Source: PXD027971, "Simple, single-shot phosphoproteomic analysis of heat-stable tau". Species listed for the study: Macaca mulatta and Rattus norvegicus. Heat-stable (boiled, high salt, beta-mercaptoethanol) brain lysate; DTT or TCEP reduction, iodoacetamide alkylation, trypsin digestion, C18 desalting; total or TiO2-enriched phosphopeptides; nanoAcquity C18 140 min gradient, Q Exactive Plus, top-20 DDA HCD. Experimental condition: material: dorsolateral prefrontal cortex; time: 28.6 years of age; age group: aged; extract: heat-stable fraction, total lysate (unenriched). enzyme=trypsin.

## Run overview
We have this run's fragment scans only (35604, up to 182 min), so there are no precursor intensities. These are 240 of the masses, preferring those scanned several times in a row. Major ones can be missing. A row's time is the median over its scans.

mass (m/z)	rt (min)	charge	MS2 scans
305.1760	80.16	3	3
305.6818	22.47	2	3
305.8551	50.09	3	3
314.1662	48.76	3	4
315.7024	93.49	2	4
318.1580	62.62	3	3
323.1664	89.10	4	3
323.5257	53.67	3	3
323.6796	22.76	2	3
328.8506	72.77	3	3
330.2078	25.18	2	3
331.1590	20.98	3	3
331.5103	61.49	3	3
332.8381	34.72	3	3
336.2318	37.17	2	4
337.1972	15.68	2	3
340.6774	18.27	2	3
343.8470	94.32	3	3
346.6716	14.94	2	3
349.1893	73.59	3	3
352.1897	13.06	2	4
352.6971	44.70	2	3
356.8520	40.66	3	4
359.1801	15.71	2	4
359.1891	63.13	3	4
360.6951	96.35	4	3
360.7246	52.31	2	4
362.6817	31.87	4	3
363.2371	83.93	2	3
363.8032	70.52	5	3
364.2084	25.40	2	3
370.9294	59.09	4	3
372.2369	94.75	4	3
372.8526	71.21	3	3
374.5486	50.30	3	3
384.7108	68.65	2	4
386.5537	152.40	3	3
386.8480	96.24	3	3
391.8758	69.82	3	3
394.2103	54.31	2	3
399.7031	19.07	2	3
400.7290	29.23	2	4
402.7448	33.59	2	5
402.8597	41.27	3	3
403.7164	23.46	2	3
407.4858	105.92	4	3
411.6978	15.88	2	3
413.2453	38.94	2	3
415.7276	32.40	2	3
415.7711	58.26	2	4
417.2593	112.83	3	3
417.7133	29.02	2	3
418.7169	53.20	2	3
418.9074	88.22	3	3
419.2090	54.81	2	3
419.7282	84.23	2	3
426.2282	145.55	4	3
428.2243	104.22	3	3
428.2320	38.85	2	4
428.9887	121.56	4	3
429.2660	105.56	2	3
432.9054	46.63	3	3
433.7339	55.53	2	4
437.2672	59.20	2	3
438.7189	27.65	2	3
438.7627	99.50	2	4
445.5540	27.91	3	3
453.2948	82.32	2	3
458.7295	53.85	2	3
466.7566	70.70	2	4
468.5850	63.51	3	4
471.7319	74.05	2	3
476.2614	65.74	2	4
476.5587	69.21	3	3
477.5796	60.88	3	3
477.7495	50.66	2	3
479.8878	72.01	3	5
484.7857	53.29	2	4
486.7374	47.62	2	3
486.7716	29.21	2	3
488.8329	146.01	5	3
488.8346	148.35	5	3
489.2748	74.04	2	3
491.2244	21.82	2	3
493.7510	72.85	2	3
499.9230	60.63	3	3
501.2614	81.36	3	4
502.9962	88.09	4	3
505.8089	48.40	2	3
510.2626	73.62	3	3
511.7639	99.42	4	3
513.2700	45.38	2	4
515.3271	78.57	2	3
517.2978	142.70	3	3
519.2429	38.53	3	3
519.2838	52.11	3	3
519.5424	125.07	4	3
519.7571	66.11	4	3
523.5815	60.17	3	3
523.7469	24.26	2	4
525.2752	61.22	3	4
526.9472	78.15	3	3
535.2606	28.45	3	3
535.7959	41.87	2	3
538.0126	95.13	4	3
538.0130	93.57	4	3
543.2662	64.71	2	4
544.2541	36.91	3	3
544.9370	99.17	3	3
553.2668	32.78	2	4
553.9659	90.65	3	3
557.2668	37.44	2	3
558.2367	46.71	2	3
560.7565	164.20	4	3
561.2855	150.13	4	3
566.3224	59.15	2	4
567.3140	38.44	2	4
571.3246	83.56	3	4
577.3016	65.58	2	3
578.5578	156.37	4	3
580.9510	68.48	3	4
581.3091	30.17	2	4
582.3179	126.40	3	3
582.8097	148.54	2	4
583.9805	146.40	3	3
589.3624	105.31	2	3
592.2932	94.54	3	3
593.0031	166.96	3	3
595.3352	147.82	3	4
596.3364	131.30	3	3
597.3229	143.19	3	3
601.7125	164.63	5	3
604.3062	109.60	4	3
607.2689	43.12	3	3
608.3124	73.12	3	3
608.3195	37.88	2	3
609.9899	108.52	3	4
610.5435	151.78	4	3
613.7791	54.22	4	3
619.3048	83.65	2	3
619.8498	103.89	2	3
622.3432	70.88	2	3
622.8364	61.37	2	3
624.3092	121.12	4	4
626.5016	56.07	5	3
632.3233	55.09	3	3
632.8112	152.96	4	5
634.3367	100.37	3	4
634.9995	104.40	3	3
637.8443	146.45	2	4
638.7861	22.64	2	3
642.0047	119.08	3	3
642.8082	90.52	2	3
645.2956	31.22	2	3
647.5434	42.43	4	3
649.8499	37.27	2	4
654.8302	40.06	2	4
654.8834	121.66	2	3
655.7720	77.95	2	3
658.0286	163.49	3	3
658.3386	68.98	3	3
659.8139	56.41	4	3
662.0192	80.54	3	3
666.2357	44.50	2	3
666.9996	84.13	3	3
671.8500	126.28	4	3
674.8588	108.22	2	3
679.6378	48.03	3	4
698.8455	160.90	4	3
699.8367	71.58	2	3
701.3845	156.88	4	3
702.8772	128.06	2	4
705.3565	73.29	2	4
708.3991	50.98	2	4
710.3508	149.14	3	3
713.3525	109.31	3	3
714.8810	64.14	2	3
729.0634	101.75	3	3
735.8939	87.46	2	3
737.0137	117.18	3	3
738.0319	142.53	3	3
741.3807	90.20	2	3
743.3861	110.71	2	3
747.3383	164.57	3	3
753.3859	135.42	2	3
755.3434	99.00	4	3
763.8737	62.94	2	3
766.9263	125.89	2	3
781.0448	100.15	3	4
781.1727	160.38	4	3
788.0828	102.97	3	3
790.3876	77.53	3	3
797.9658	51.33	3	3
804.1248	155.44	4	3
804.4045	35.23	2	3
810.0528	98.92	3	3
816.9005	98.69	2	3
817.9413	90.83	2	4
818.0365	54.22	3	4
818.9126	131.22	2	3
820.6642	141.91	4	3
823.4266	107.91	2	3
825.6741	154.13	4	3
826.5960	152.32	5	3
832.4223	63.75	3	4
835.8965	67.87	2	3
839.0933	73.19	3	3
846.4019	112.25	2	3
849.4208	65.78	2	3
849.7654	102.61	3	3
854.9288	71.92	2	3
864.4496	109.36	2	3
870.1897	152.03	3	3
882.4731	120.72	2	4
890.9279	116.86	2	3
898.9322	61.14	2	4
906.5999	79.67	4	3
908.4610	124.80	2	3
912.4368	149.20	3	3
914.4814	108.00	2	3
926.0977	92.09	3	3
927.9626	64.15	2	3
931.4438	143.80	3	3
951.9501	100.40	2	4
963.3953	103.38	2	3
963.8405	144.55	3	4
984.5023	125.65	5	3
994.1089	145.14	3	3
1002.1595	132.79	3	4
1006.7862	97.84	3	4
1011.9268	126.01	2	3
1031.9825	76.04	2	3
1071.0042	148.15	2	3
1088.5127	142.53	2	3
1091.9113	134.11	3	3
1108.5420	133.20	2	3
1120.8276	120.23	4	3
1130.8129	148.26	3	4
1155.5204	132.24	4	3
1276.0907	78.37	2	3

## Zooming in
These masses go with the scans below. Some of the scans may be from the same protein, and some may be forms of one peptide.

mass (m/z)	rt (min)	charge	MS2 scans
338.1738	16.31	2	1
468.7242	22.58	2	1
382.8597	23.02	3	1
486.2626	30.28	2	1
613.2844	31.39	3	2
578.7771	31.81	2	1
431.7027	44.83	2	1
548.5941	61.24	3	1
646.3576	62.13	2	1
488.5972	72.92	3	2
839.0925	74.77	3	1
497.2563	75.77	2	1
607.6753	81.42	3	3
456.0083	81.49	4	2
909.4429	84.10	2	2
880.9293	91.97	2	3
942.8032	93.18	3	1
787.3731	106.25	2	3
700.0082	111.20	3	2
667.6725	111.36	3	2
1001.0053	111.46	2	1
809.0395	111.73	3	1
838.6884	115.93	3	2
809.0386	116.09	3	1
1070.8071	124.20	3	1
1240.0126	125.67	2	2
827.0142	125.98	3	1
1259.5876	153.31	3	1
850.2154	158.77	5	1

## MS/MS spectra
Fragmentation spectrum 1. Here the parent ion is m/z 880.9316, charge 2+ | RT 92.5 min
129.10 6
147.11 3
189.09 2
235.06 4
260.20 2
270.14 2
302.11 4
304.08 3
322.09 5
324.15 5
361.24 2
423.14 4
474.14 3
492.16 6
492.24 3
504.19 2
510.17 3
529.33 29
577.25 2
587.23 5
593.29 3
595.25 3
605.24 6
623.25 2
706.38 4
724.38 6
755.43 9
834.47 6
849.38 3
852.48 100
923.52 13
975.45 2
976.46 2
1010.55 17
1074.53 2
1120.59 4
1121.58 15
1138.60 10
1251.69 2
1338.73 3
Fragment assignments: 147.11 -> y1 +K, 260.20 -> y2 +L, 361.24 -> y3 +T, 529.33 -> y5 +PA, 755.43 -> y7 +PE, 852.48 -> y8 +P, 923.52 -> y9 +A, 1010.55 -> y10 +S, 1138.60 -> y11 +Q, 1251.69 -> y12 +I, 1338.73 -> y13 +S, 189.09 -> b2 +TS, 423.14 -> b4 +MC, 510.17 -> b5 +S, 623.25 -> b6 +I, 129.10 -> y1-H2O, 834.47 -> y8-H2O, 1120.59 -> y11-H2O, 1121.58 -> y11-NH3, 302.11 -> b3-H2O, 492.16 -> b5-H2O, 605.24 -> b6-H2O, 595.25 -> a6, 235.06 -> int MC, 270.14 -> int PAT, 304.08 -> int SMC-H2O, 322.09 -> int SMC, 324.15 -> int PPE, 492.24 -> int PPEPA, 593.29 -> int PPEPAT
Proposed sequence: TSMCSIQSAPPEPATLK
Estimated confidence: confident, 99%

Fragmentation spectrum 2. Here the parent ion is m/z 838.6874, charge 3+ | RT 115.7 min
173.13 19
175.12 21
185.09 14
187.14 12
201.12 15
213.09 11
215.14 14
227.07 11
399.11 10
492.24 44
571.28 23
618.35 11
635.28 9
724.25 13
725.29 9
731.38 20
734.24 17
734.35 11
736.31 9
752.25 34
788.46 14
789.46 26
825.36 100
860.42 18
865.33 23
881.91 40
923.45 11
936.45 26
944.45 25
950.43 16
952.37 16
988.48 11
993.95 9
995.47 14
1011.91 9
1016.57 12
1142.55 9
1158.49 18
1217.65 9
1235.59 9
Fragment assignments: 175.12 -> y1 +R, 492.24 -> y3 +WM, 736.31 -> y5 +ED, 952.37 -> y7 +SE, 881.91 -> y14++, 950.43 -> y15++ +H, 993.95 -> y16++ +S, 227.07 -> b2 +EN[-17.0265], 399.11 -> b4 +GD, 752.25 -> b7 +ESH, 865.33 -> b8 +L, 825.36 -> b15++, 1011.91 -> b18++ +EED, 734.24 -> b7-H2O, 724.25 -> a7, 173.13 -> int SL-CO, 201.12 -> int SL
Proposed sequence: EN[-17.0265]GDESHLPERDSLSEEDWMR
Estimated confidence: leaning, 70%

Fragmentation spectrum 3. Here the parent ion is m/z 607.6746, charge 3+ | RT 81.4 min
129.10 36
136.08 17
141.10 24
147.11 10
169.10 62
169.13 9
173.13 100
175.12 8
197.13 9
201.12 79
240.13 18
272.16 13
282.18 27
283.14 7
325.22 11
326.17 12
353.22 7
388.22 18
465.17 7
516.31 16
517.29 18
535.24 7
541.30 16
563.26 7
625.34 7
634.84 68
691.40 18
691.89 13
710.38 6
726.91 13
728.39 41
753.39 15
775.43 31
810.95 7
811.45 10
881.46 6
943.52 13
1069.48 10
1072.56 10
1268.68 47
Fragment assignments: 147.11 -> y1 +K, 388.22 -> y4 +PSG, 516.31 -> y5 +K, 728.39 -> y7 +PD, 943.52 -> y9 +SK, 1072.56 -> y10 +E, 1268.68 -> y12 +PV, 634.84 -> y12++, 726.91 -> y14++ +AL, 775.43 -> y15++ +P, 517.29 -> y15+++, 810.95 -> y16++ +A, 201.12 -> b2 +SL, 272.16 -> b3 +A, 129.10 -> y1-H2O, 710.38 -> y7-H2O, 173.13 -> a2, 141.10 -> int AP-CO, 169.10 -> int AP, 169.13 -> int PV-CO, 197.13 -> int PV, 240.13 -> int APA, 282.18 -> int LAP, 326.17 -> int PVE, 353.22 -> int LAPA, 541.30 -> int PVESK, 811.45 -> y16++ 13C
Proposed sequence: SLAPALPVESKPDKPSGK
Estimated confidence: confident, 99%

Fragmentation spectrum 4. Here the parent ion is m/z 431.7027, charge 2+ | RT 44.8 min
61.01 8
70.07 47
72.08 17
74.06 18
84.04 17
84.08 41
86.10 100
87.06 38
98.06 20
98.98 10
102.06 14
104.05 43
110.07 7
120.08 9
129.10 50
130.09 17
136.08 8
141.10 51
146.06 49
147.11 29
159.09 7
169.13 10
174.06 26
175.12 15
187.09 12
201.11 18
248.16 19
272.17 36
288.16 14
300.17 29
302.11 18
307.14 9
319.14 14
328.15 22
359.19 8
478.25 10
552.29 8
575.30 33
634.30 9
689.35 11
Fragment assignments: 147.11 -> y1 +K, 248.16 -> y2 +T, 478.25 -> y4 +TE, 575.30 -> y5 +P, 288.16 -> y5++, 689.35 -> y6 +N, 174.06 -> b1 +[+42.0106]-M, 129.10 -> y1-H2O, 130.09 -> y1-NH3, 359.19 -> y3-H2O, 146.06 -> a1, 328.15 -> int PTE, 70.07 -> immonium P, 74.06 -> immonium T, 84.04 -> immonium E-H2O, 84.08 -> immonium K-NH3, 87.06 -> immonium N, 102.06 -> immonium E, 104.05 -> immonium M
Proposed sequence: [+42.0106]-MNPTETK
Estimated confidence: confident, 99%

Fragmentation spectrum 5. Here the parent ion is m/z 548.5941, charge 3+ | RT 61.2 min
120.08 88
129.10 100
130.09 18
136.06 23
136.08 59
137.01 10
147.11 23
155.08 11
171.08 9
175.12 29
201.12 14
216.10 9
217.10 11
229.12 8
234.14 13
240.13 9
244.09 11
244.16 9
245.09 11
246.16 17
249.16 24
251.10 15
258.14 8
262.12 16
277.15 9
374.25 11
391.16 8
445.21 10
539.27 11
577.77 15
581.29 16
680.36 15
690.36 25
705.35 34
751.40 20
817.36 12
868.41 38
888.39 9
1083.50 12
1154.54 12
Fragment assignments: 175.12 -> y1 +R, 246.16 -> y2 +A, 374.25 -> y3 +K, 705.35 -> y6 +SED, 868.41 -> y7 +Y, 1083.50 -> y9 +SQ, 1154.54 -> y10 +A, 577.77 -> y10++, 262.12 -> b2 +FN, 391.16 -> b3 +E, 245.09 -> b2-NH3, 201.12 -> int EV-CO, 216.10 -> int SQ, 229.12 -> int EV, 240.13 -> int VAS-H2O, 244.09 -> int NE, 251.10 -> int YS, 258.14 -> int VAS, 120.08 -> immonium F, 136.08 -> immonium Y
Proposed sequence: FNEVASQYSEDKAR
Estimated confidence: confident, 99%

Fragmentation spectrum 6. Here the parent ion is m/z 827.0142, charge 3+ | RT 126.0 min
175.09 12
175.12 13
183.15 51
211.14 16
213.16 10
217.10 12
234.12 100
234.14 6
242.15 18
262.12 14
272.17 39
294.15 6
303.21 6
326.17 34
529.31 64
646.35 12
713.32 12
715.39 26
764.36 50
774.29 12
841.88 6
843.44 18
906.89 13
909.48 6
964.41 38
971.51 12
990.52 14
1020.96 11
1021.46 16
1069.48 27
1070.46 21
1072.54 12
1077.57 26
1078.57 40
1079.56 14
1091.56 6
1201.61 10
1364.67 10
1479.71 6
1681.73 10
Fragment assignments: 303.21 -> y2 +RK, 529.31 -> y4 +PE, 715.39 -> y5 +W, 843.44 -> y6 +Q, 971.51 -> y7 +Q, 1072.54 -> y8 +T, 1201.61 -> y9 +E, 1364.67 -> y10 +Y, 1479.71 -> y11 +D, 262.12 -> b2 +NF, 234.12 -> a2, 326.17 -> int PID
Proposed sequence: NFPIDMS[+79.9663]DDYETQQWPERK
Estimated confidence: confident, 98%

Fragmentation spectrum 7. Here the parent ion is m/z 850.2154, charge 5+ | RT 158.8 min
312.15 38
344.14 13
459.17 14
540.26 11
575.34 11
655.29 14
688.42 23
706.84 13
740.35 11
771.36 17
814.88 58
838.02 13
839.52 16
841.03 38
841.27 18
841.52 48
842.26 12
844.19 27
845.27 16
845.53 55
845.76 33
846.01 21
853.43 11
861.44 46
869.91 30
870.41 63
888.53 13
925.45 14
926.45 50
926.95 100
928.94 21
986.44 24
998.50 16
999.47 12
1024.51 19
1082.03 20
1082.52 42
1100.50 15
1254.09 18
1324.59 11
Fragment assignments: 861.44 -> y7, 998.50 -> y8 +H, 706.84 -> y12++, 814.88 -> y14++ +SE, 928.94 -> y16++ +DI, 986.44 -> y17++ +D, 1100.50 -> y19++ +DL, 771.36 -> b8, 999.47 -> b10 +VE, 869.91 -> b16++, 926.45 -> b17++ +L, 1024.51 -> b19++ +PV, 1082.03 -> b20++ +D, 312.15 -> int PVD, 344.14 -> int DLD, 459.17 -> int DLDD, 540.26 -> int PVDLD, 655.29 -> int PVDLDD, 740.35 -> int PERELD, 926.95 -> b17++ 13C, 1082.52 -> b20++ 13C
Proposed sequence: TGEKPNGSVEPERELDLPVDLDDISEADLDHPDLFQNK
Estimated confidence: fairly confident, 90%

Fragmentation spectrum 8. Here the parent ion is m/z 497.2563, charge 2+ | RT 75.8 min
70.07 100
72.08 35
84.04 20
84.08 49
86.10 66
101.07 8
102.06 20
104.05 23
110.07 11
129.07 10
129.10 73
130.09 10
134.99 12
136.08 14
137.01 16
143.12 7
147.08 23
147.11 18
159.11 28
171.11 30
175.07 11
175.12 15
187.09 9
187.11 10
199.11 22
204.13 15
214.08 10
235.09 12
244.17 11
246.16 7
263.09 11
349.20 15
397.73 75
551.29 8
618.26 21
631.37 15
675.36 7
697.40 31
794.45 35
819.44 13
Fragment assignments: 147.11 -> y1 +K, 204.13 -> y2 +G, 631.37 -> y6, 819.44 -> y8 +GM, 175.07 -> b2 +SS, 129.10 -> y1-H2O, 130.09 -> y1-NH3, 187.11 -> y2-NH3, 214.08 -> b3-H2O, 147.08 -> a2, 84.08 -> immonium K-NH3, 86.10 -> immonium L/I, 104.05 -> immonium M
Proposed sequence: SSGMSNLLGK
Estimated confidence: fairly confident, 90%

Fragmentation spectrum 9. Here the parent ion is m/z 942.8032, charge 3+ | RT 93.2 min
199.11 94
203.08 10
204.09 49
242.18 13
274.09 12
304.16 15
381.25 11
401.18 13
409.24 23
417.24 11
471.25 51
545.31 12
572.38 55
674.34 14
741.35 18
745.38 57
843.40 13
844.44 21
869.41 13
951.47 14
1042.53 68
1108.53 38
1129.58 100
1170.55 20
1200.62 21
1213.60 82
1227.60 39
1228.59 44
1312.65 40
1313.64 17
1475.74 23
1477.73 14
Fragment assignments: 304.16 -> y2 +ER, 417.24 -> y3 +I, 545.31 -> y4 +Q, 674.34 -> y5 +E, 745.38 -> y6 +A, 844.44 -> y7 +V, 471.25 -> y8++ +P, 1042.53 -> y9 +T, 1129.58 -> y10 +S, 1200.62 -> y11 +A, 1475.74 -> y14 +SST, 1108.53 -> y21++, 1213.60 -> y23++ +PI, 1312.65 -> y25++ +PT, 203.08 -> b2 +MA, 401.18 -> b4 +PT, 199.11 -> int PT, 409.24 -> int PTPI
Proposed sequence: MAPTPIPTRSPSDSSTASTPVAEQIER
Estimated confidence: confident, 99%

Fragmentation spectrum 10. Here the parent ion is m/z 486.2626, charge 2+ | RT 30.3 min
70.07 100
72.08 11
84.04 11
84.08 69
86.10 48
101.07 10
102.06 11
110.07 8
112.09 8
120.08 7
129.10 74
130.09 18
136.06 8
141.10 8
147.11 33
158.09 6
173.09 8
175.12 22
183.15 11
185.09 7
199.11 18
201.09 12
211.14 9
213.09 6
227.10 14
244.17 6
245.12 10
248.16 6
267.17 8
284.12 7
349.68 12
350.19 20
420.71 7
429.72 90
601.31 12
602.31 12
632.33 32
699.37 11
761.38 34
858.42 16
Fragment assignments: 147.11 -> y1 +K, 248.16 -> y2 +T, 632.33 -> y6, 761.38 -> y7 +E, 858.42 -> y8 +P, 429.72 -> y8++, 211.14 -> b2 +LP, 129.10 -> y1-H2O, 130.09 -> y1-NH3, 420.71 -> y8-H2O++, 183.15 -> a2, 173.09 -> int AT, 199.11 -> int PE-CO, 227.10 -> int PE, 284.12 -> int PEG, 70.07 -> immonium P, 84.04 -> immonium E-H2O, 84.08 -> immonium K-NH3, 86.10 -> immonium L/I, 101.07 -> immonium Q, 102.06 -> immonium E
Proposed sequence: LPEGQQATK
Estimated confidence: confident, 99%

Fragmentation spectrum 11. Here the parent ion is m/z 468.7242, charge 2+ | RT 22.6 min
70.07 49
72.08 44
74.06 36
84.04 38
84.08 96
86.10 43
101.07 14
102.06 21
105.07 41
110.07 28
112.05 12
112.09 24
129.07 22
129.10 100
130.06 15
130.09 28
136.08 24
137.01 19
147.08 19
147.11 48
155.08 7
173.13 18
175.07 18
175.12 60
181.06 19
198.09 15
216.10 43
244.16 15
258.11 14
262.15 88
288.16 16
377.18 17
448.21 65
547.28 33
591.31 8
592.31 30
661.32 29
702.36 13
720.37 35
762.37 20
Fragment assignments: 175.12 -> y1 +R, 262.15 -> y2 +S, 377.18 -> y3 +D, 448.21 -> y4 +A, 547.28 -> y5 +V, 661.32 -> y6 +N, 762.37 -> y7 +T, 175.07 -> b2 +SS, 216.10 -> y4-NH3++, 258.11 -> b3-H2O, 147.08 -> a2, 72.08 -> immonium V, 74.06 -> immonium T, 112.09 -> immonium R-NH3
Proposed sequence: SSTNVADSR
Estimated confidence: confident, 99%

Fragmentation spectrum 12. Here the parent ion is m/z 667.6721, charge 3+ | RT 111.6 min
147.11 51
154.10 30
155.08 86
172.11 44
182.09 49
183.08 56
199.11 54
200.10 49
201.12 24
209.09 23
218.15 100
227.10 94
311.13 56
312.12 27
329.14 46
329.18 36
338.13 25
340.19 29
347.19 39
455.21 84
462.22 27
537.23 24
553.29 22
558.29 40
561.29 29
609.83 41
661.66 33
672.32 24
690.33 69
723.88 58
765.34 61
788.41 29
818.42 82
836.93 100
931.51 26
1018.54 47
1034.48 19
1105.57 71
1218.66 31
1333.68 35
Fragment assignments: 147.11 -> y1 +K, 218.15 -> y2 +A, 347.19 -> y3 +E, 462.22 -> y4 +D, 561.29 -> y5 +V, 690.33 -> y6 +E, 818.42 -> y7 +K, 931.51 -> y8 +I, 1018.54 -> y9 +S, 1105.57 -> y10 +S, 553.29 -> y10++, 1218.66 -> y11 +L, 609.83 -> y11++, 1333.68 -> y12 +D, 723.88 -> y13++ +L, 788.41 -> y14++ +E, 836.93 -> y15++ +P, 558.29 -> y15+++, 200.10 -> b2 +QA, 329.14 -> b3 +E, 201.12 -> y2-NH3, 329.18 -> y3-H2O, 672.32 -> y6-H2O, 182.09 -> b2-H2O, 183.08 -> b2-NH3, 311.13 -> b3-H2O, 312.12 -> b3-NH3, 537.23 -> b5-H2O, 765.34 -> b7-H2O, 172.11 -> a2, 661.66 -> parent-H2O+++, 199.11 -> int EP-CO, 209.09 -> int EP-H2O, 227.10 -> int EP, 340.19 -> int PEL, 455.21 -> int PELD
Proposed sequence: QAEPELDLSSIKEVDEAK
Estimated confidence: confident, 99%

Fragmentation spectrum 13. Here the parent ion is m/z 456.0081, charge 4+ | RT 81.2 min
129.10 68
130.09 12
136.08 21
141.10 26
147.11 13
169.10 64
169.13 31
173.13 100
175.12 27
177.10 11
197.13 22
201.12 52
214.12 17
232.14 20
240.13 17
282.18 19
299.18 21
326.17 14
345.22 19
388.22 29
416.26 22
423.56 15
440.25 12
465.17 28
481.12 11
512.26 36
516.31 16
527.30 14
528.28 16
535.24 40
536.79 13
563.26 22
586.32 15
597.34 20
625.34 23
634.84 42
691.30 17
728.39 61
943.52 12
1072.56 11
Same neutral mass as scan 3, in a different charge state and at about the same time. Recurring here: that scan's b2, y1, y4, y5, y7, y9, y10 and y12++.
Fragment assignments: 147.11 -> y1 +K, 388.22 -> y4 +PSG, 516.31 -> y5 +K, 728.39 -> y7 +PD, 943.52 -> y9 +SK, 1072.56 -> y10 +E, 536.79 -> y10++, 586.32 -> y11++ +V, 634.84 -> y12++ +P, 423.56 -> y12+++, 201.12 -> b2 +SL, 440.25 -> b5 +APA, 129.10 -> y1-H2O, 130.09 -> y1-NH3, 173.13 -> a2, 240.13 -> int APA, 282.18 -> int LAP, 326.17 -> int PVE
Proposed sequence: SLAPALPVESKPDKPSGK
Estimated confidence: confident, 99%

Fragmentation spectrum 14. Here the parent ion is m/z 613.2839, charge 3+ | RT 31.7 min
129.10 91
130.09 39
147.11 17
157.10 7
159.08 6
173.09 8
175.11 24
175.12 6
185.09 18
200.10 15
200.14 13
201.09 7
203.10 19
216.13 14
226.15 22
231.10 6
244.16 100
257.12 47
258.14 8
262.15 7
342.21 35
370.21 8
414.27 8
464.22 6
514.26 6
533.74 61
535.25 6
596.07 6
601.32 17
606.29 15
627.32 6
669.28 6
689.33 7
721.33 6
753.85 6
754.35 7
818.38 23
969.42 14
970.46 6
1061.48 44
Fragment assignments: 606.29 -> y5, 1061.48 -> y9, 689.33 -> y12++ +TSK, 753.85 -> y13++ +E, 818.38 -> y14++ +E, 203.10 -> b2 +TT, 185.09 -> b2-H2O, 175.11 -> a2, 754.35 -> y13++ 13C
Proposed sequence: TTEETSKPKDDERNTS
Estimated confidence: fairly confident, 90%

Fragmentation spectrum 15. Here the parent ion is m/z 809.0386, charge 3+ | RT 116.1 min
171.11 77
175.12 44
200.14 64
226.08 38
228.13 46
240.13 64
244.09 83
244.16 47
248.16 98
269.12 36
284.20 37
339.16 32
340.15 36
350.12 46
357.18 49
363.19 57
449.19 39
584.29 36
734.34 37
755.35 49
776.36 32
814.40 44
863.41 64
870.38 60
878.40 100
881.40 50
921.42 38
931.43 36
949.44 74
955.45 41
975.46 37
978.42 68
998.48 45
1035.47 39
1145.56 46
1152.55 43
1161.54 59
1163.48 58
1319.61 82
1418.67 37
Fragment assignments: 248.16 -> y2 +TK, 363.19 -> y3 +D, 755.35 -> y7, 870.38 -> y8 +N[+0.9840], 998.48 -> y9 +K, 1161.54 -> y10 +Y, 1319.61 -> y12 +SA, 1418.67 -> y13 +V, 863.41 -> y16++ +SGY, 978.42 -> y18++ +DD, 244.09 -> b2 +QD, 357.18 -> b3 +I, 226.08 -> b2-H2O, 339.16 -> b3-H2O, 340.15 -> b3-NH3
Proposed sequence: QDILDDSGYVSAYKN[+0.9840]AGTYDTK
Estimated confidence: confident, 98%

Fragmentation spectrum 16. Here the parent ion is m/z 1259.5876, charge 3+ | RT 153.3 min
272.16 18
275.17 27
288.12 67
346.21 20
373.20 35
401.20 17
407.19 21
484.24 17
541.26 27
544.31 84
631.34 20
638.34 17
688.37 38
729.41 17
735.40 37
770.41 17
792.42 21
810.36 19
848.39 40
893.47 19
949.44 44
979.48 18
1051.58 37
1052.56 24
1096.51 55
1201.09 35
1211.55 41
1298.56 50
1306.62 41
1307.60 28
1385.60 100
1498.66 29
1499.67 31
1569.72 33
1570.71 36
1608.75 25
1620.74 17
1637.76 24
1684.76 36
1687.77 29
Fragment assignments: 275.17 -> y3 +AGK, 346.21 -> y4 +A, 544.31 -> y6 +PT, 631.34 -> y7 +S, 688.37 -> y8 +G, 848.39 -> y9 +C[+57.0215], 949.44 -> y10 +T, 1096.51 -> y11 +F, 1298.56 -> y13 +SD, 1385.60 -> y14 +S, 1569.72 -> y16 +AL, 1684.76 -> y17 +D, 288.12 -> b3 +TEG, 401.20 -> b4 +I, 484.24 -> b5-H2O, 541.26 -> b6-H2O, 373.20 -> a4, 272.16 -> int GIT, 407.19 -> int PPPD, 1570.71 -> y16 13C
Proposed sequence: TEGITGPPPDSLKPMGPDDAIDALSSDFTC[+57.0215]GSPTAAGK picked at isotope +3
Estimated confidence: fairly confident, 90%

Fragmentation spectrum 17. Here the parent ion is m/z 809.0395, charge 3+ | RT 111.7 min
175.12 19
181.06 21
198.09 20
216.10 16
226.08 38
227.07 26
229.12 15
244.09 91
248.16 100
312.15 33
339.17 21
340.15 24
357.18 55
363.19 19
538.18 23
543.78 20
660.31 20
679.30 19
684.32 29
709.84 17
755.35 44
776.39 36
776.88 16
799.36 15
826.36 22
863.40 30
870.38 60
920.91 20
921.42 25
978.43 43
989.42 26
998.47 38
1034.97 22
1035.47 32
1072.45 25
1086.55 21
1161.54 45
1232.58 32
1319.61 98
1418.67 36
Same precursor as scan 15, but 4 min earlier. Recurring here: that scan's y7, y8, y9, y10, y12, y13, y16++ and y18++.
Fragment assignments: 248.16 -> y2 +TK, 363.19 -> y3 +D, 684.32 -> y6 +GTY, 755.35 -> y7 +A, 870.38 -> y8 +N[+0.9840], 998.47 -> y9 +K, 1161.54 -> y10 +Y, 1232.58 -> y11 +A, 1319.61 -> y12 +S, 660.31 -> y12++, 1418.67 -> y13 +V, 709.84 -> y13++, 863.40 -> y16++ +SGY, 920.91 -> y17++ +D, 978.43 -> y18++ +D, 1034.97 -> y19++ +L, 244.09 -> b2 +QD, 357.18 -> b3 +I, 226.08 -> b2-H2O, 227.07 -> b2-NH3, 339.17 -> b3-H2O, 340.15 -> b3-NH3, 826.36 -> b8-H2O, 989.42 -> b9-H2O, 216.10 -> a2, 229.12 -> int DI, 921.42 -> y17++ 13C, 1035.47 -> y19++ 13C
Proposed sequence: QDILDDSGYVSAYKN[+0.9840]AGTYDTK
Estimated confidence: confident, 99%

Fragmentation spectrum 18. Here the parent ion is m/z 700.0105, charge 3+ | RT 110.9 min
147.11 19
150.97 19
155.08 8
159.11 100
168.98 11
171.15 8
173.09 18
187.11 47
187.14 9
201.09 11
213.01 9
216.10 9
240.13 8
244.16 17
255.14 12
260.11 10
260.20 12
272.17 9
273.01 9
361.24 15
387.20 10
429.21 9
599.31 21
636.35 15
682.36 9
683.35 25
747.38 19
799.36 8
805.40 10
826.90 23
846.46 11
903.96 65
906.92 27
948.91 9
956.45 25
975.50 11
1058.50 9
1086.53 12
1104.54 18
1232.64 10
Fragment assignments: 147.11 -> y1 +K, 260.20 -> y2 +L, 361.24 -> y3 +T, 846.46 -> y7, 975.50 -> y8 +E, 1104.54 -> y9 +E, 1232.64 -> y10 +K, 826.90 -> y14++, 906.92 -> y15++ +C[+57.0215], 956.45 -> y16++ +V, 187.11 -> b2 +SV, 1086.53 -> y9-H2O, 159.11 -> a2, 260.11 -> int VC[+57.0215]
Proposed sequence: SVVC[+57.0215]SGFEKEEEENLTLK
Estimated confidence: fairly confident, 90%

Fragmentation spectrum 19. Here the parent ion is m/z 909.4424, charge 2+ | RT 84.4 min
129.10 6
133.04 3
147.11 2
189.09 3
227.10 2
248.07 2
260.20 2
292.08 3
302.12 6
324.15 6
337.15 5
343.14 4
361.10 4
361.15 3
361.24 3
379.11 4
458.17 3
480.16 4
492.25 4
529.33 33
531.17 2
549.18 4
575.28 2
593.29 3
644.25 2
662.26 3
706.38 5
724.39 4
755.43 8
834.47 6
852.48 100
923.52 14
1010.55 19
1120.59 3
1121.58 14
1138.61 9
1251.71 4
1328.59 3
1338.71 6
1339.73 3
Compared with scan 1, this peptide measures about 57.02 Da heavier. Recurring here: that scan's y3, y5, y7, y8, y9, y10, y11 and y13. Moved by the same mass: scan 1's b4 to 480.16.
Fragment assignments: 147.11 -> y1 +K, 260.20 -> y2 +L, 361.24 -> y3 +T, 529.33 -> y5 +PA, 755.43 -> y7 +PE, 852.48 -> y8 +P, 923.52 -> y9 +A, 1010.55 -> y10 +S, 1138.61 -> y11 +Q, 1338.71 -> y13 +SI, 189.09 -> b2 +TS, 480.16 -> b4 +MC[+57.0215], 129.10 -> y1-H2O, 834.47 -> y8-H2O, 1120.59 -> y11-H2O, 1121.58 -> y11-NH3, 302.12 -> b3-H2O, 549.18 -> b5-H2O, 662.26 -> b6-H2O, 227.10 -> int PE, 248.07 -> int C[+57.0215]S, 292.08 -> int MC[+57.0215], 324.15 -> int PPE, 343.14 -> int C[+57.0215]SI-H2O, 361.10 -> int SMC[+57.0215]-H2O, 361.15 -> int C[+57.0215]SI, 379.11 -> int SMC[+57.0215], 593.29 -> int PPEPAT, 133.04 -> immonium C(cam)
Proposed sequence: TSMC[+57.0215]SIQSAPPEPATLK
Estimated confidence: confident, 99%

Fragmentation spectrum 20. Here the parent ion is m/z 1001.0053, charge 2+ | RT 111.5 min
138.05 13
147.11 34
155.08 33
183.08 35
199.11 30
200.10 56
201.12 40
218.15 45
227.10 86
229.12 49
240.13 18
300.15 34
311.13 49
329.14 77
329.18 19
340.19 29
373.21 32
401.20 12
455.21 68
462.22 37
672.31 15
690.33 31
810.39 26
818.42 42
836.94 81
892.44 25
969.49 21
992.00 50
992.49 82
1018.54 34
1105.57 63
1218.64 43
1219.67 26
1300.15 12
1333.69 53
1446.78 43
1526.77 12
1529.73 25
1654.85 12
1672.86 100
The same neutral mass as scan 12, in a different charge state and at about the same time. Recurring here: scan 12's y4, y6, y7, y9, y10, y11, y12 and y15++.
Fragment assignments: 147.11 -> y1 +K, 218.15 -> y2 +A, 462.22 -> y4 +DE, 690.33 -> y6 +EV, 818.42 -> y7 +K, 1018.54 -> y9 +SI, 1105.57 -> y10 +S, 1218.64 -> y11 +L, 1333.69 -> y12 +D, 1446.78 -> y13 +L, 1672.86 -> y15 +PE, 836.94 -> y15++, 200.10 -> b2 +QA, 329.14 -> b3 +E, 892.44 -> b16++, 201.12 -> y2-NH3, 329.18 -> y3-H2O, 672.31 -> y6-H2O, 183.08 -> b2-NH3, 311.13 -> b3-H2O, 992.00 -> parent-H2O++, 992.49 -> parent-NH3++, 199.11 -> int EP-CO, 227.10 -> int EP, 229.12 -> int LD, 340.19 -> int PEL, 455.21 -> int PELD
Proposed sequence: QAEPELDLSSIKEVDEAK
Estimated confidence: confident, 99%

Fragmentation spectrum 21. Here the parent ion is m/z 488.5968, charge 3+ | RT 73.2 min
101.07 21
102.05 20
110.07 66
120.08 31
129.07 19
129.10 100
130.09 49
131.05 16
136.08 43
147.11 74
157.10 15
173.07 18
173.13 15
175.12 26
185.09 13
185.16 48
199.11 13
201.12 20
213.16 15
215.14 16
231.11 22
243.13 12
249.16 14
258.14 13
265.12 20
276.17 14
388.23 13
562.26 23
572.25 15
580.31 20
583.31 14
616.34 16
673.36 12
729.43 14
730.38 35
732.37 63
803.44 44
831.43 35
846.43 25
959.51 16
Fragment assignments: 147.11 -> y1 +K, 846.43 -> y7, 959.51 -> y8 +L, 213.16 -> b2 +VL, 129.10 -> y1-H2O, 130.09 -> y1-NH3, 258.14 -> y2-H2O, 185.16 -> a2, 101.07 -> immonium Q, 102.05 -> immonium E, 136.08 -> immonium Y
Proposed sequence: VLEYLNQEKAEK
Estimated confidence: fairly confident, 90%

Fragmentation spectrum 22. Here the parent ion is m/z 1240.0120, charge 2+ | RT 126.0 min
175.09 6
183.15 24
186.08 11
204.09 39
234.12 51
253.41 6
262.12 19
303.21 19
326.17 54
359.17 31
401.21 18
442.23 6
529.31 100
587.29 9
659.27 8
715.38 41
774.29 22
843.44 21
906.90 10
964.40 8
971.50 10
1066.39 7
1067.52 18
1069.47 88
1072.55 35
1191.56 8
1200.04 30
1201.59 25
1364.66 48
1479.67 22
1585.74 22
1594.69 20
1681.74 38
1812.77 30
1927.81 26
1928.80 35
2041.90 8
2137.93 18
The same neutral mass as scan 6, in a different charge state and at about the same time. Recurring here: scan 6's y4, y5, y6, y7, y8, y9, y10 and y11.
Fragment assignments: 303.21 -> y2 +RK, 529.31 -> y4 +PE, 715.38 -> y5 +W, 843.44 -> y6 +Q, 971.50 -> y7 +Q, 1072.55 -> y8 +T, 1201.59 -> y9 +E, 1364.66 -> y10 +Y, 1479.67 -> y11 +D, 1594.69 -> y12 +D, 262.12 -> b2 +NF, 359.17 -> b3 +P, 587.29 -> b5 +ID, 234.12 -> a2, 326.17 -> int PID
Proposed sequence: NFPIDMS[+79.9663]DDYETQQWPERK
Estimated confidence: confident, 99%

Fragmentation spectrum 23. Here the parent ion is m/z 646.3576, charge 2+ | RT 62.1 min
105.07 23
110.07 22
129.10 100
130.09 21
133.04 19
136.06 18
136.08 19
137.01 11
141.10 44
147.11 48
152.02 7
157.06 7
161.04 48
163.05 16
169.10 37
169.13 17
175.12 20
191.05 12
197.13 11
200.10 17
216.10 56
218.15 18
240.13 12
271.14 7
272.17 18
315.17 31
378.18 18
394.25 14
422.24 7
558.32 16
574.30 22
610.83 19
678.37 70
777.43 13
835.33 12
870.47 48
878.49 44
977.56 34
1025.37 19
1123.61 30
Fragment assignments: 175.12 -> y1 +R, 272.17 -> y2 +P, 678.37 -> y6, 777.43 -> y7 +V, 878.49 -> y8 +T, 977.56 -> y9 +V, 216.10 -> b2 +TN, 315.17 -> b3 +V, 110.07 -> immonium H
Proposed sequence: TNVVTVPTAHPR
Estimated confidence: confident, 99%

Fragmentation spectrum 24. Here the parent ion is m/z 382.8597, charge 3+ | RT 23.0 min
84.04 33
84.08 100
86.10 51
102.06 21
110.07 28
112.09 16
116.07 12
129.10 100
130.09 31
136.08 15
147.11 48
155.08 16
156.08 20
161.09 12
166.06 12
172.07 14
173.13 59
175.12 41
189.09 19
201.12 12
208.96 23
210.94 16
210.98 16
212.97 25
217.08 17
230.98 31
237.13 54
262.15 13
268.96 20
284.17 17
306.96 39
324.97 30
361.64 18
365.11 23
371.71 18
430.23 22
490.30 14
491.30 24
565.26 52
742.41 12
Fragment assignments: 147.11 -> y1 +K, 430.23 -> y4 +PGE, 742.41 -> y7 +PSK, 371.71 -> y7++, 189.09 -> b2 +TS, 129.10 -> y1-H2O, 130.09 -> y1-NH3, 161.09 -> a2, 84.04 -> immonium E-H2O, 84.08 -> immonium K-NH3, 102.06 -> immonium E
Proposed sequence: TSESPSKPGEK
Estimated confidence: fairly confident, 90%

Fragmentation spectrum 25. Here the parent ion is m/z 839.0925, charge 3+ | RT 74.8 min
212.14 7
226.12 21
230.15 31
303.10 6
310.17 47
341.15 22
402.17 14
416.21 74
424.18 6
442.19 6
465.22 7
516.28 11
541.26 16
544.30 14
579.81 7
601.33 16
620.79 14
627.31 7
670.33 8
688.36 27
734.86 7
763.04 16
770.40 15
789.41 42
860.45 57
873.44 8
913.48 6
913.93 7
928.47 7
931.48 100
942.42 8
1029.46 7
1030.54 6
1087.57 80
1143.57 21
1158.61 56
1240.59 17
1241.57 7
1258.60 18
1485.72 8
Fragment assignments: 416.21 -> y4, 601.33 -> y6 +GK, 688.36 -> y7 +S, 789.41 -> y8 +T, 860.45 -> y9 +A, 931.48 -> y10 +A, 1030.54 -> y11 +V, 1087.57 -> y12 +G, 544.30 -> y12++, 1158.61 -> y13 +A, 579.81 -> y13++, 873.44 -> y20++, 1143.57 -> y25++, 230.15 -> b2 +TK, 770.40 -> b7, 928.47 -> b9 +SA, 1258.60 -> b13, 1485.72 -> b16 +VAG, 913.48 -> y10-H2O, 212.14 -> b2-H2O, 310.17 -> b3-NH3, 1240.59 -> b13-H2O, 1241.57 -> b13-NH3, 620.79 -> b13-H2O++, 670.33 -> b14-H2O++, 734.86 -> b16-NH3++, 226.12 -> int PQ, 341.15 -> int PQD, 442.19 -> int PQDT, 541.26 -> int PQDTV
Proposed sequence: TKPQDTVSAGGESVAGVAATSGKPGDK
Estimated confidence: confident, 99%

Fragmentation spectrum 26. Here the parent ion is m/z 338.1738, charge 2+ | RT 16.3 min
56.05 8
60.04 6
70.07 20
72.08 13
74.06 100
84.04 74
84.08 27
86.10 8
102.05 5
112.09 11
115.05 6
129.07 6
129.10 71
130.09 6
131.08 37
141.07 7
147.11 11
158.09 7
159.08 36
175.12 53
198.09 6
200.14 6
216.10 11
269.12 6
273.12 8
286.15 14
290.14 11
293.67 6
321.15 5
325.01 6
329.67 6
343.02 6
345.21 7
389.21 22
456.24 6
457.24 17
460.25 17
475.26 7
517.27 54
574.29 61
Fragment assignments: 175.12 -> y1 +R, 290.14 -> y2 +D, 389.21 -> y3 +V, 460.25 -> y4 +A, 517.27 -> y5 +G, 574.29 -> y6 +G, 159.08 -> b2 +TG, 216.10 -> b3 +G, 158.09 -> y1-NH3, 273.12 -> y2-NH3, 141.07 -> b2-H2O, 198.09 -> b3-H2O, 269.12 -> b4-H2O, 74.06 -> a1, 131.08 -> a2, 115.05 -> int GG, 129.07 -> int GA, 72.08 -> immonium V, 112.09 -> immonium R-NH3
Proposed sequence: TGGAVDR
Estimated confidence: confident, 99%

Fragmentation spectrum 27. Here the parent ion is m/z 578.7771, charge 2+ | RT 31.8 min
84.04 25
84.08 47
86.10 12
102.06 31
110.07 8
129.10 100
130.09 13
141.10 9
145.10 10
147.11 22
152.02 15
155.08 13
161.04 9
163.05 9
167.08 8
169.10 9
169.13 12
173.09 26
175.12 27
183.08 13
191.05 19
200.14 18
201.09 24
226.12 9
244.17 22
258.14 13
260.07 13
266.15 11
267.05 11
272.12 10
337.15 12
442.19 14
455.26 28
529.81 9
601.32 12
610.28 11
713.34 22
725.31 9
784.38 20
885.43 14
Fragment assignments: 147.11 -> y1 +K, 244.17 -> y2 +P, 455.26 -> y4 +PN, 713.34 -> y6 +EE, 784.38 -> y7 +A, 885.43 -> y8 +T, 201.09 -> b2 +EA, 272.12 -> b3 +A, 129.10 -> y1-H2O, 130.09 -> y1-NH3, 183.08 -> b2-H2O, 102.06 -> a1, 173.09 -> a2, 84.04 -> immonium E-H2O, 84.08 -> immonium K-NH3
Proposed sequence: EAATAEEPNPK
Estimated confidence: confident, 99%

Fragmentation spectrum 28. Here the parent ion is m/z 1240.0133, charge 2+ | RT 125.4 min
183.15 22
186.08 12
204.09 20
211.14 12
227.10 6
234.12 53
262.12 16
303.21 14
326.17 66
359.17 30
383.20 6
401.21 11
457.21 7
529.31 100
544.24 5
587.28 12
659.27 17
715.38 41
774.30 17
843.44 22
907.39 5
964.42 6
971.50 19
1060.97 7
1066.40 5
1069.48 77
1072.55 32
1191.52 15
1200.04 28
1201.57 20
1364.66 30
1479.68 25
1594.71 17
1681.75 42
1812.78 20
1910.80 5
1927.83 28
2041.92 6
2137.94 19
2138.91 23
Same precursor as scan 22. Shared peaks include scan 22's y4, y5, y6, y7, y8, y10, y11 and y12.
Fragment assignments: 303.21 -> y2 +RK, 529.31 -> y4 +PE, 715.38 -> y5 +W, 843.44 -> y6 +Q, 971.50 -> y7 +Q, 1072.55 -> y8 +T, 1364.66 -> y10 +YE, 1479.68 -> y11 +D, 1594.71 -> y12 +D, 262.12 -> b2 +NF, 359.17 -> b3 +P, 587.28 -> b5 +ID, 234.12 -> a2, 183.15 -> int PI-CO, 211.14 -> int PI, 227.10 -> int PE, 326.17 -> int PID, 383.20 -> int PER, 457.21 -> int PIDM
Proposed sequence: NFPIDMS[+79.9663]DDYETQQWPERK
Estimated confidence: confident, 99%

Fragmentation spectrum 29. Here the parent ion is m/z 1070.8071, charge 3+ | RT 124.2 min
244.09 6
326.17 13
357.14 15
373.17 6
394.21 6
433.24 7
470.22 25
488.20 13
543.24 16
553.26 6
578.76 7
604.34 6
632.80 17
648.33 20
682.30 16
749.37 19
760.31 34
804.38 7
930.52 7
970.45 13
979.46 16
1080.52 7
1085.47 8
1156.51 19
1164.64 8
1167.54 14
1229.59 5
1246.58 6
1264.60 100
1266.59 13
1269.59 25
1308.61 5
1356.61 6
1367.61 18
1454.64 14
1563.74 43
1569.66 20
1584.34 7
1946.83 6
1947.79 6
Fragment assignments: 433.24 -> y4, 648.33 -> y6 +SQ, 749.37 -> y7 +T, 979.46 -> y9 +TE, 1080.52 -> y10 +T, 1167.54 -> y11 +S, 1264.60 -> y12 +P, 632.80 -> y12++, 1367.61 -> y13 +C, 1454.64 -> y14 +S, 1569.66 -> y15 +D, 760.31 -> b7, 970.45 -> b9 +PI, 1085.47 -> b10 +D, 543.24 -> b10++, 1156.51 -> b11 +A, 578.76 -> b11++, 1269.59 -> b12 +L, 1356.61 -> b13 +S, 1946.83 -> b19, 1246.58 -> y12-H2O, 244.09 -> int DQ, 326.17 -> int DPI, 373.17 -> int LSGD
Proposed sequence: KSADDQDPIDALSGDLDSCPSTTETSQNTAK
Estimated confidence: confident, 99%

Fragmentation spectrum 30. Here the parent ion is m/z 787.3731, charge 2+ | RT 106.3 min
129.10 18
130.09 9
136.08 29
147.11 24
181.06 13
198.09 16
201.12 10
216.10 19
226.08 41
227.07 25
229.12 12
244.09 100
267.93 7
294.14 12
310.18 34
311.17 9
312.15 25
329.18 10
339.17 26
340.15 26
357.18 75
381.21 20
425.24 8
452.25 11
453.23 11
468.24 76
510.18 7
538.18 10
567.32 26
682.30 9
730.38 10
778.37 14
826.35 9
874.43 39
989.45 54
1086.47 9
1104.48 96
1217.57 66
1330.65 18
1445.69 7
Against scan 15, this peptide measures about 851.36 Da lighter. Shared peaks include that scan's b2 and b3. Moved by the same mass: that scan's y10 to 310.18 (y2 here), y12 to 468.24 (y4 here).
Fragment assignments: 147.11 -> y1 +K, 310.18 -> y2 +Y, 381.21 -> y3 +A, 468.24 -> y4 +S, 730.38 -> y6 +YV, 874.43 -> y8 +SG, 989.45 -> y9 +D, 1104.48 -> y10 +D, 1217.57 -> y11 +L, 1330.65 -> y12 +I, 1445.69 -> y13 +D, 244.09 -> b2 +QD, 357.18 -> b3 +I, 129.10 -> y1-H2O, 130.09 -> y1-NH3, 1086.47 -> y10-H2O, 226.08 -> b2-H2O, 227.07 -> b2-NH3, 339.17 -> b3-H2O, 340.15 -> b3-NH3, 452.25 -> b4-H2O, 453.23 -> b4-NH3, 682.30 -> b6-H2O, 826.35 -> b8-H2O, 216.10 -> a2, 329.18 -> a3, 778.37 -> parent-H2O++, 201.12 -> int DI-CO, 229.12 -> int DI, 136.08 -> immonium Y
Proposed sequence: QDILDDSGYVSAYK
Estimated confidence: confident, 99%

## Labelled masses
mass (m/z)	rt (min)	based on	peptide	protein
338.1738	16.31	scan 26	TGGAVDR	TPPP3
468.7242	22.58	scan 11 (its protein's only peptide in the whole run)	SSTNVADSR	REEP2 (rests on one peptide)
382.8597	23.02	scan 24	TSESPSKPGEK	CAST
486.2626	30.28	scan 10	LPEGQQATK	TCOF1
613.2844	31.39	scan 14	TTEETSKPKDDERNTS	CAST
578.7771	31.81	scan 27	EAATAEEPNPK	NAP1L4
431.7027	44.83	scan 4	[+42.0106]-MNPTETK	CAST
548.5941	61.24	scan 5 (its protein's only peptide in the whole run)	FNEVASQYSEDKAR	Peptidyl-prolyl cis-trans isomerase (G7NS38) (rests on one peptide)
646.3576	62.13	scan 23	TNVVTVPTAHPR	TCOF1
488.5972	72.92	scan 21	VLEYLNQEKAEK	SCG2
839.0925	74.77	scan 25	TKPQDTVSAGGESVAGVAATSGKPGDK	CAST
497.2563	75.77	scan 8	SSGMSNLLGK	CFDP1
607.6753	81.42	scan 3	SLAPALPVESKPDKPSGK	CAST
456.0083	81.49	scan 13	SLAPALPVESKPDKPSGK	CAST
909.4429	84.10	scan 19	TSMC[+57.0215]SIQSAPPEPATLK	CAST
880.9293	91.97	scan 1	TSMCSIQSAPPEPATLK	CAST
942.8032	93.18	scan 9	MAPTPIPTRSPSDSSTASTPVAEQIER	DBN1
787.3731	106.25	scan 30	QDILDDSGYVSAYK	TPPP3
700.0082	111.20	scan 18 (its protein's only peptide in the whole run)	SVVC[+57.0215]SGFEKEEEENLTLK	MTCP1NB (rests on one peptide)
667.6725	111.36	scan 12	QAEPELDLSSIKEVDEAK	CAST
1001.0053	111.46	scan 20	QAEPELDLSSIKEVDEAK	CAST
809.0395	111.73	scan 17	QDILDDSGYVSAYKN[+0.9840]AGTYDTK	TPPP3
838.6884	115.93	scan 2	EN[-17.0265]GDESHLPERDSLSEEDWMR (uncertain)	SCG2, if the peptide is right
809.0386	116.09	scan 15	QDILDDSGYVSAYKN[+0.9840]AGTYDTK	TPPP3
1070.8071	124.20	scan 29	KSADDQDPIDALSGDLDSCPSTTETSQNTAK	CAST
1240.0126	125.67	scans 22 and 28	NFPIDMS[+79.9663]DDYETQQWPERK	a variant or close relative of SCG2
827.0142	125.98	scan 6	NFPIDMS[+79.9663]DDYETQQWPERK	a variant or close relative of SCG2
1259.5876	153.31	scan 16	TEGITGPPPDSLKPMGPDDAIDALSSDFTC[+57.0215]GSPTAAGK picked at isotope +3	CAST
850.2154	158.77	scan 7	TGEKPNGSVEPERELDLPVDLDDISEADLDHPDLFQNK	SCG2

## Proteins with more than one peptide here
- Scans 1, 3, 4, 12, 13, 14, 16, 19, 20, 24, 25 and 29: 9 peptides of Calpastatin (CAST, A0A1D5QBH0). These scans cover residues 16-26, 69-75, 169-195, 201-218, 280-317, 370-387, 478-494, 711-741 and 766-781 of its 781 residues.
- Scans 6, 7, 21, 22 and 28: 3 peptides of Secretogranin-2 (SCG2, F6ZTY9) or of its close relatives. Scan 2 may belong here too.
- Scans 10 and 23: 2 peptides of Treacle ribosome biogenesis factor 1 (TCOF1, A0A5F8A6X8). These scans cover residues 1221-1232 and 1294-1302 of its 1614 residues.
- Scans 15, 17, 26 and 30: 3 peptides of Tubulin polymerization-promoting protein family member 3 (TPPP3, A0A5F8APG9). These scans cover residues 118-124 and 152-173 of its 176 residues.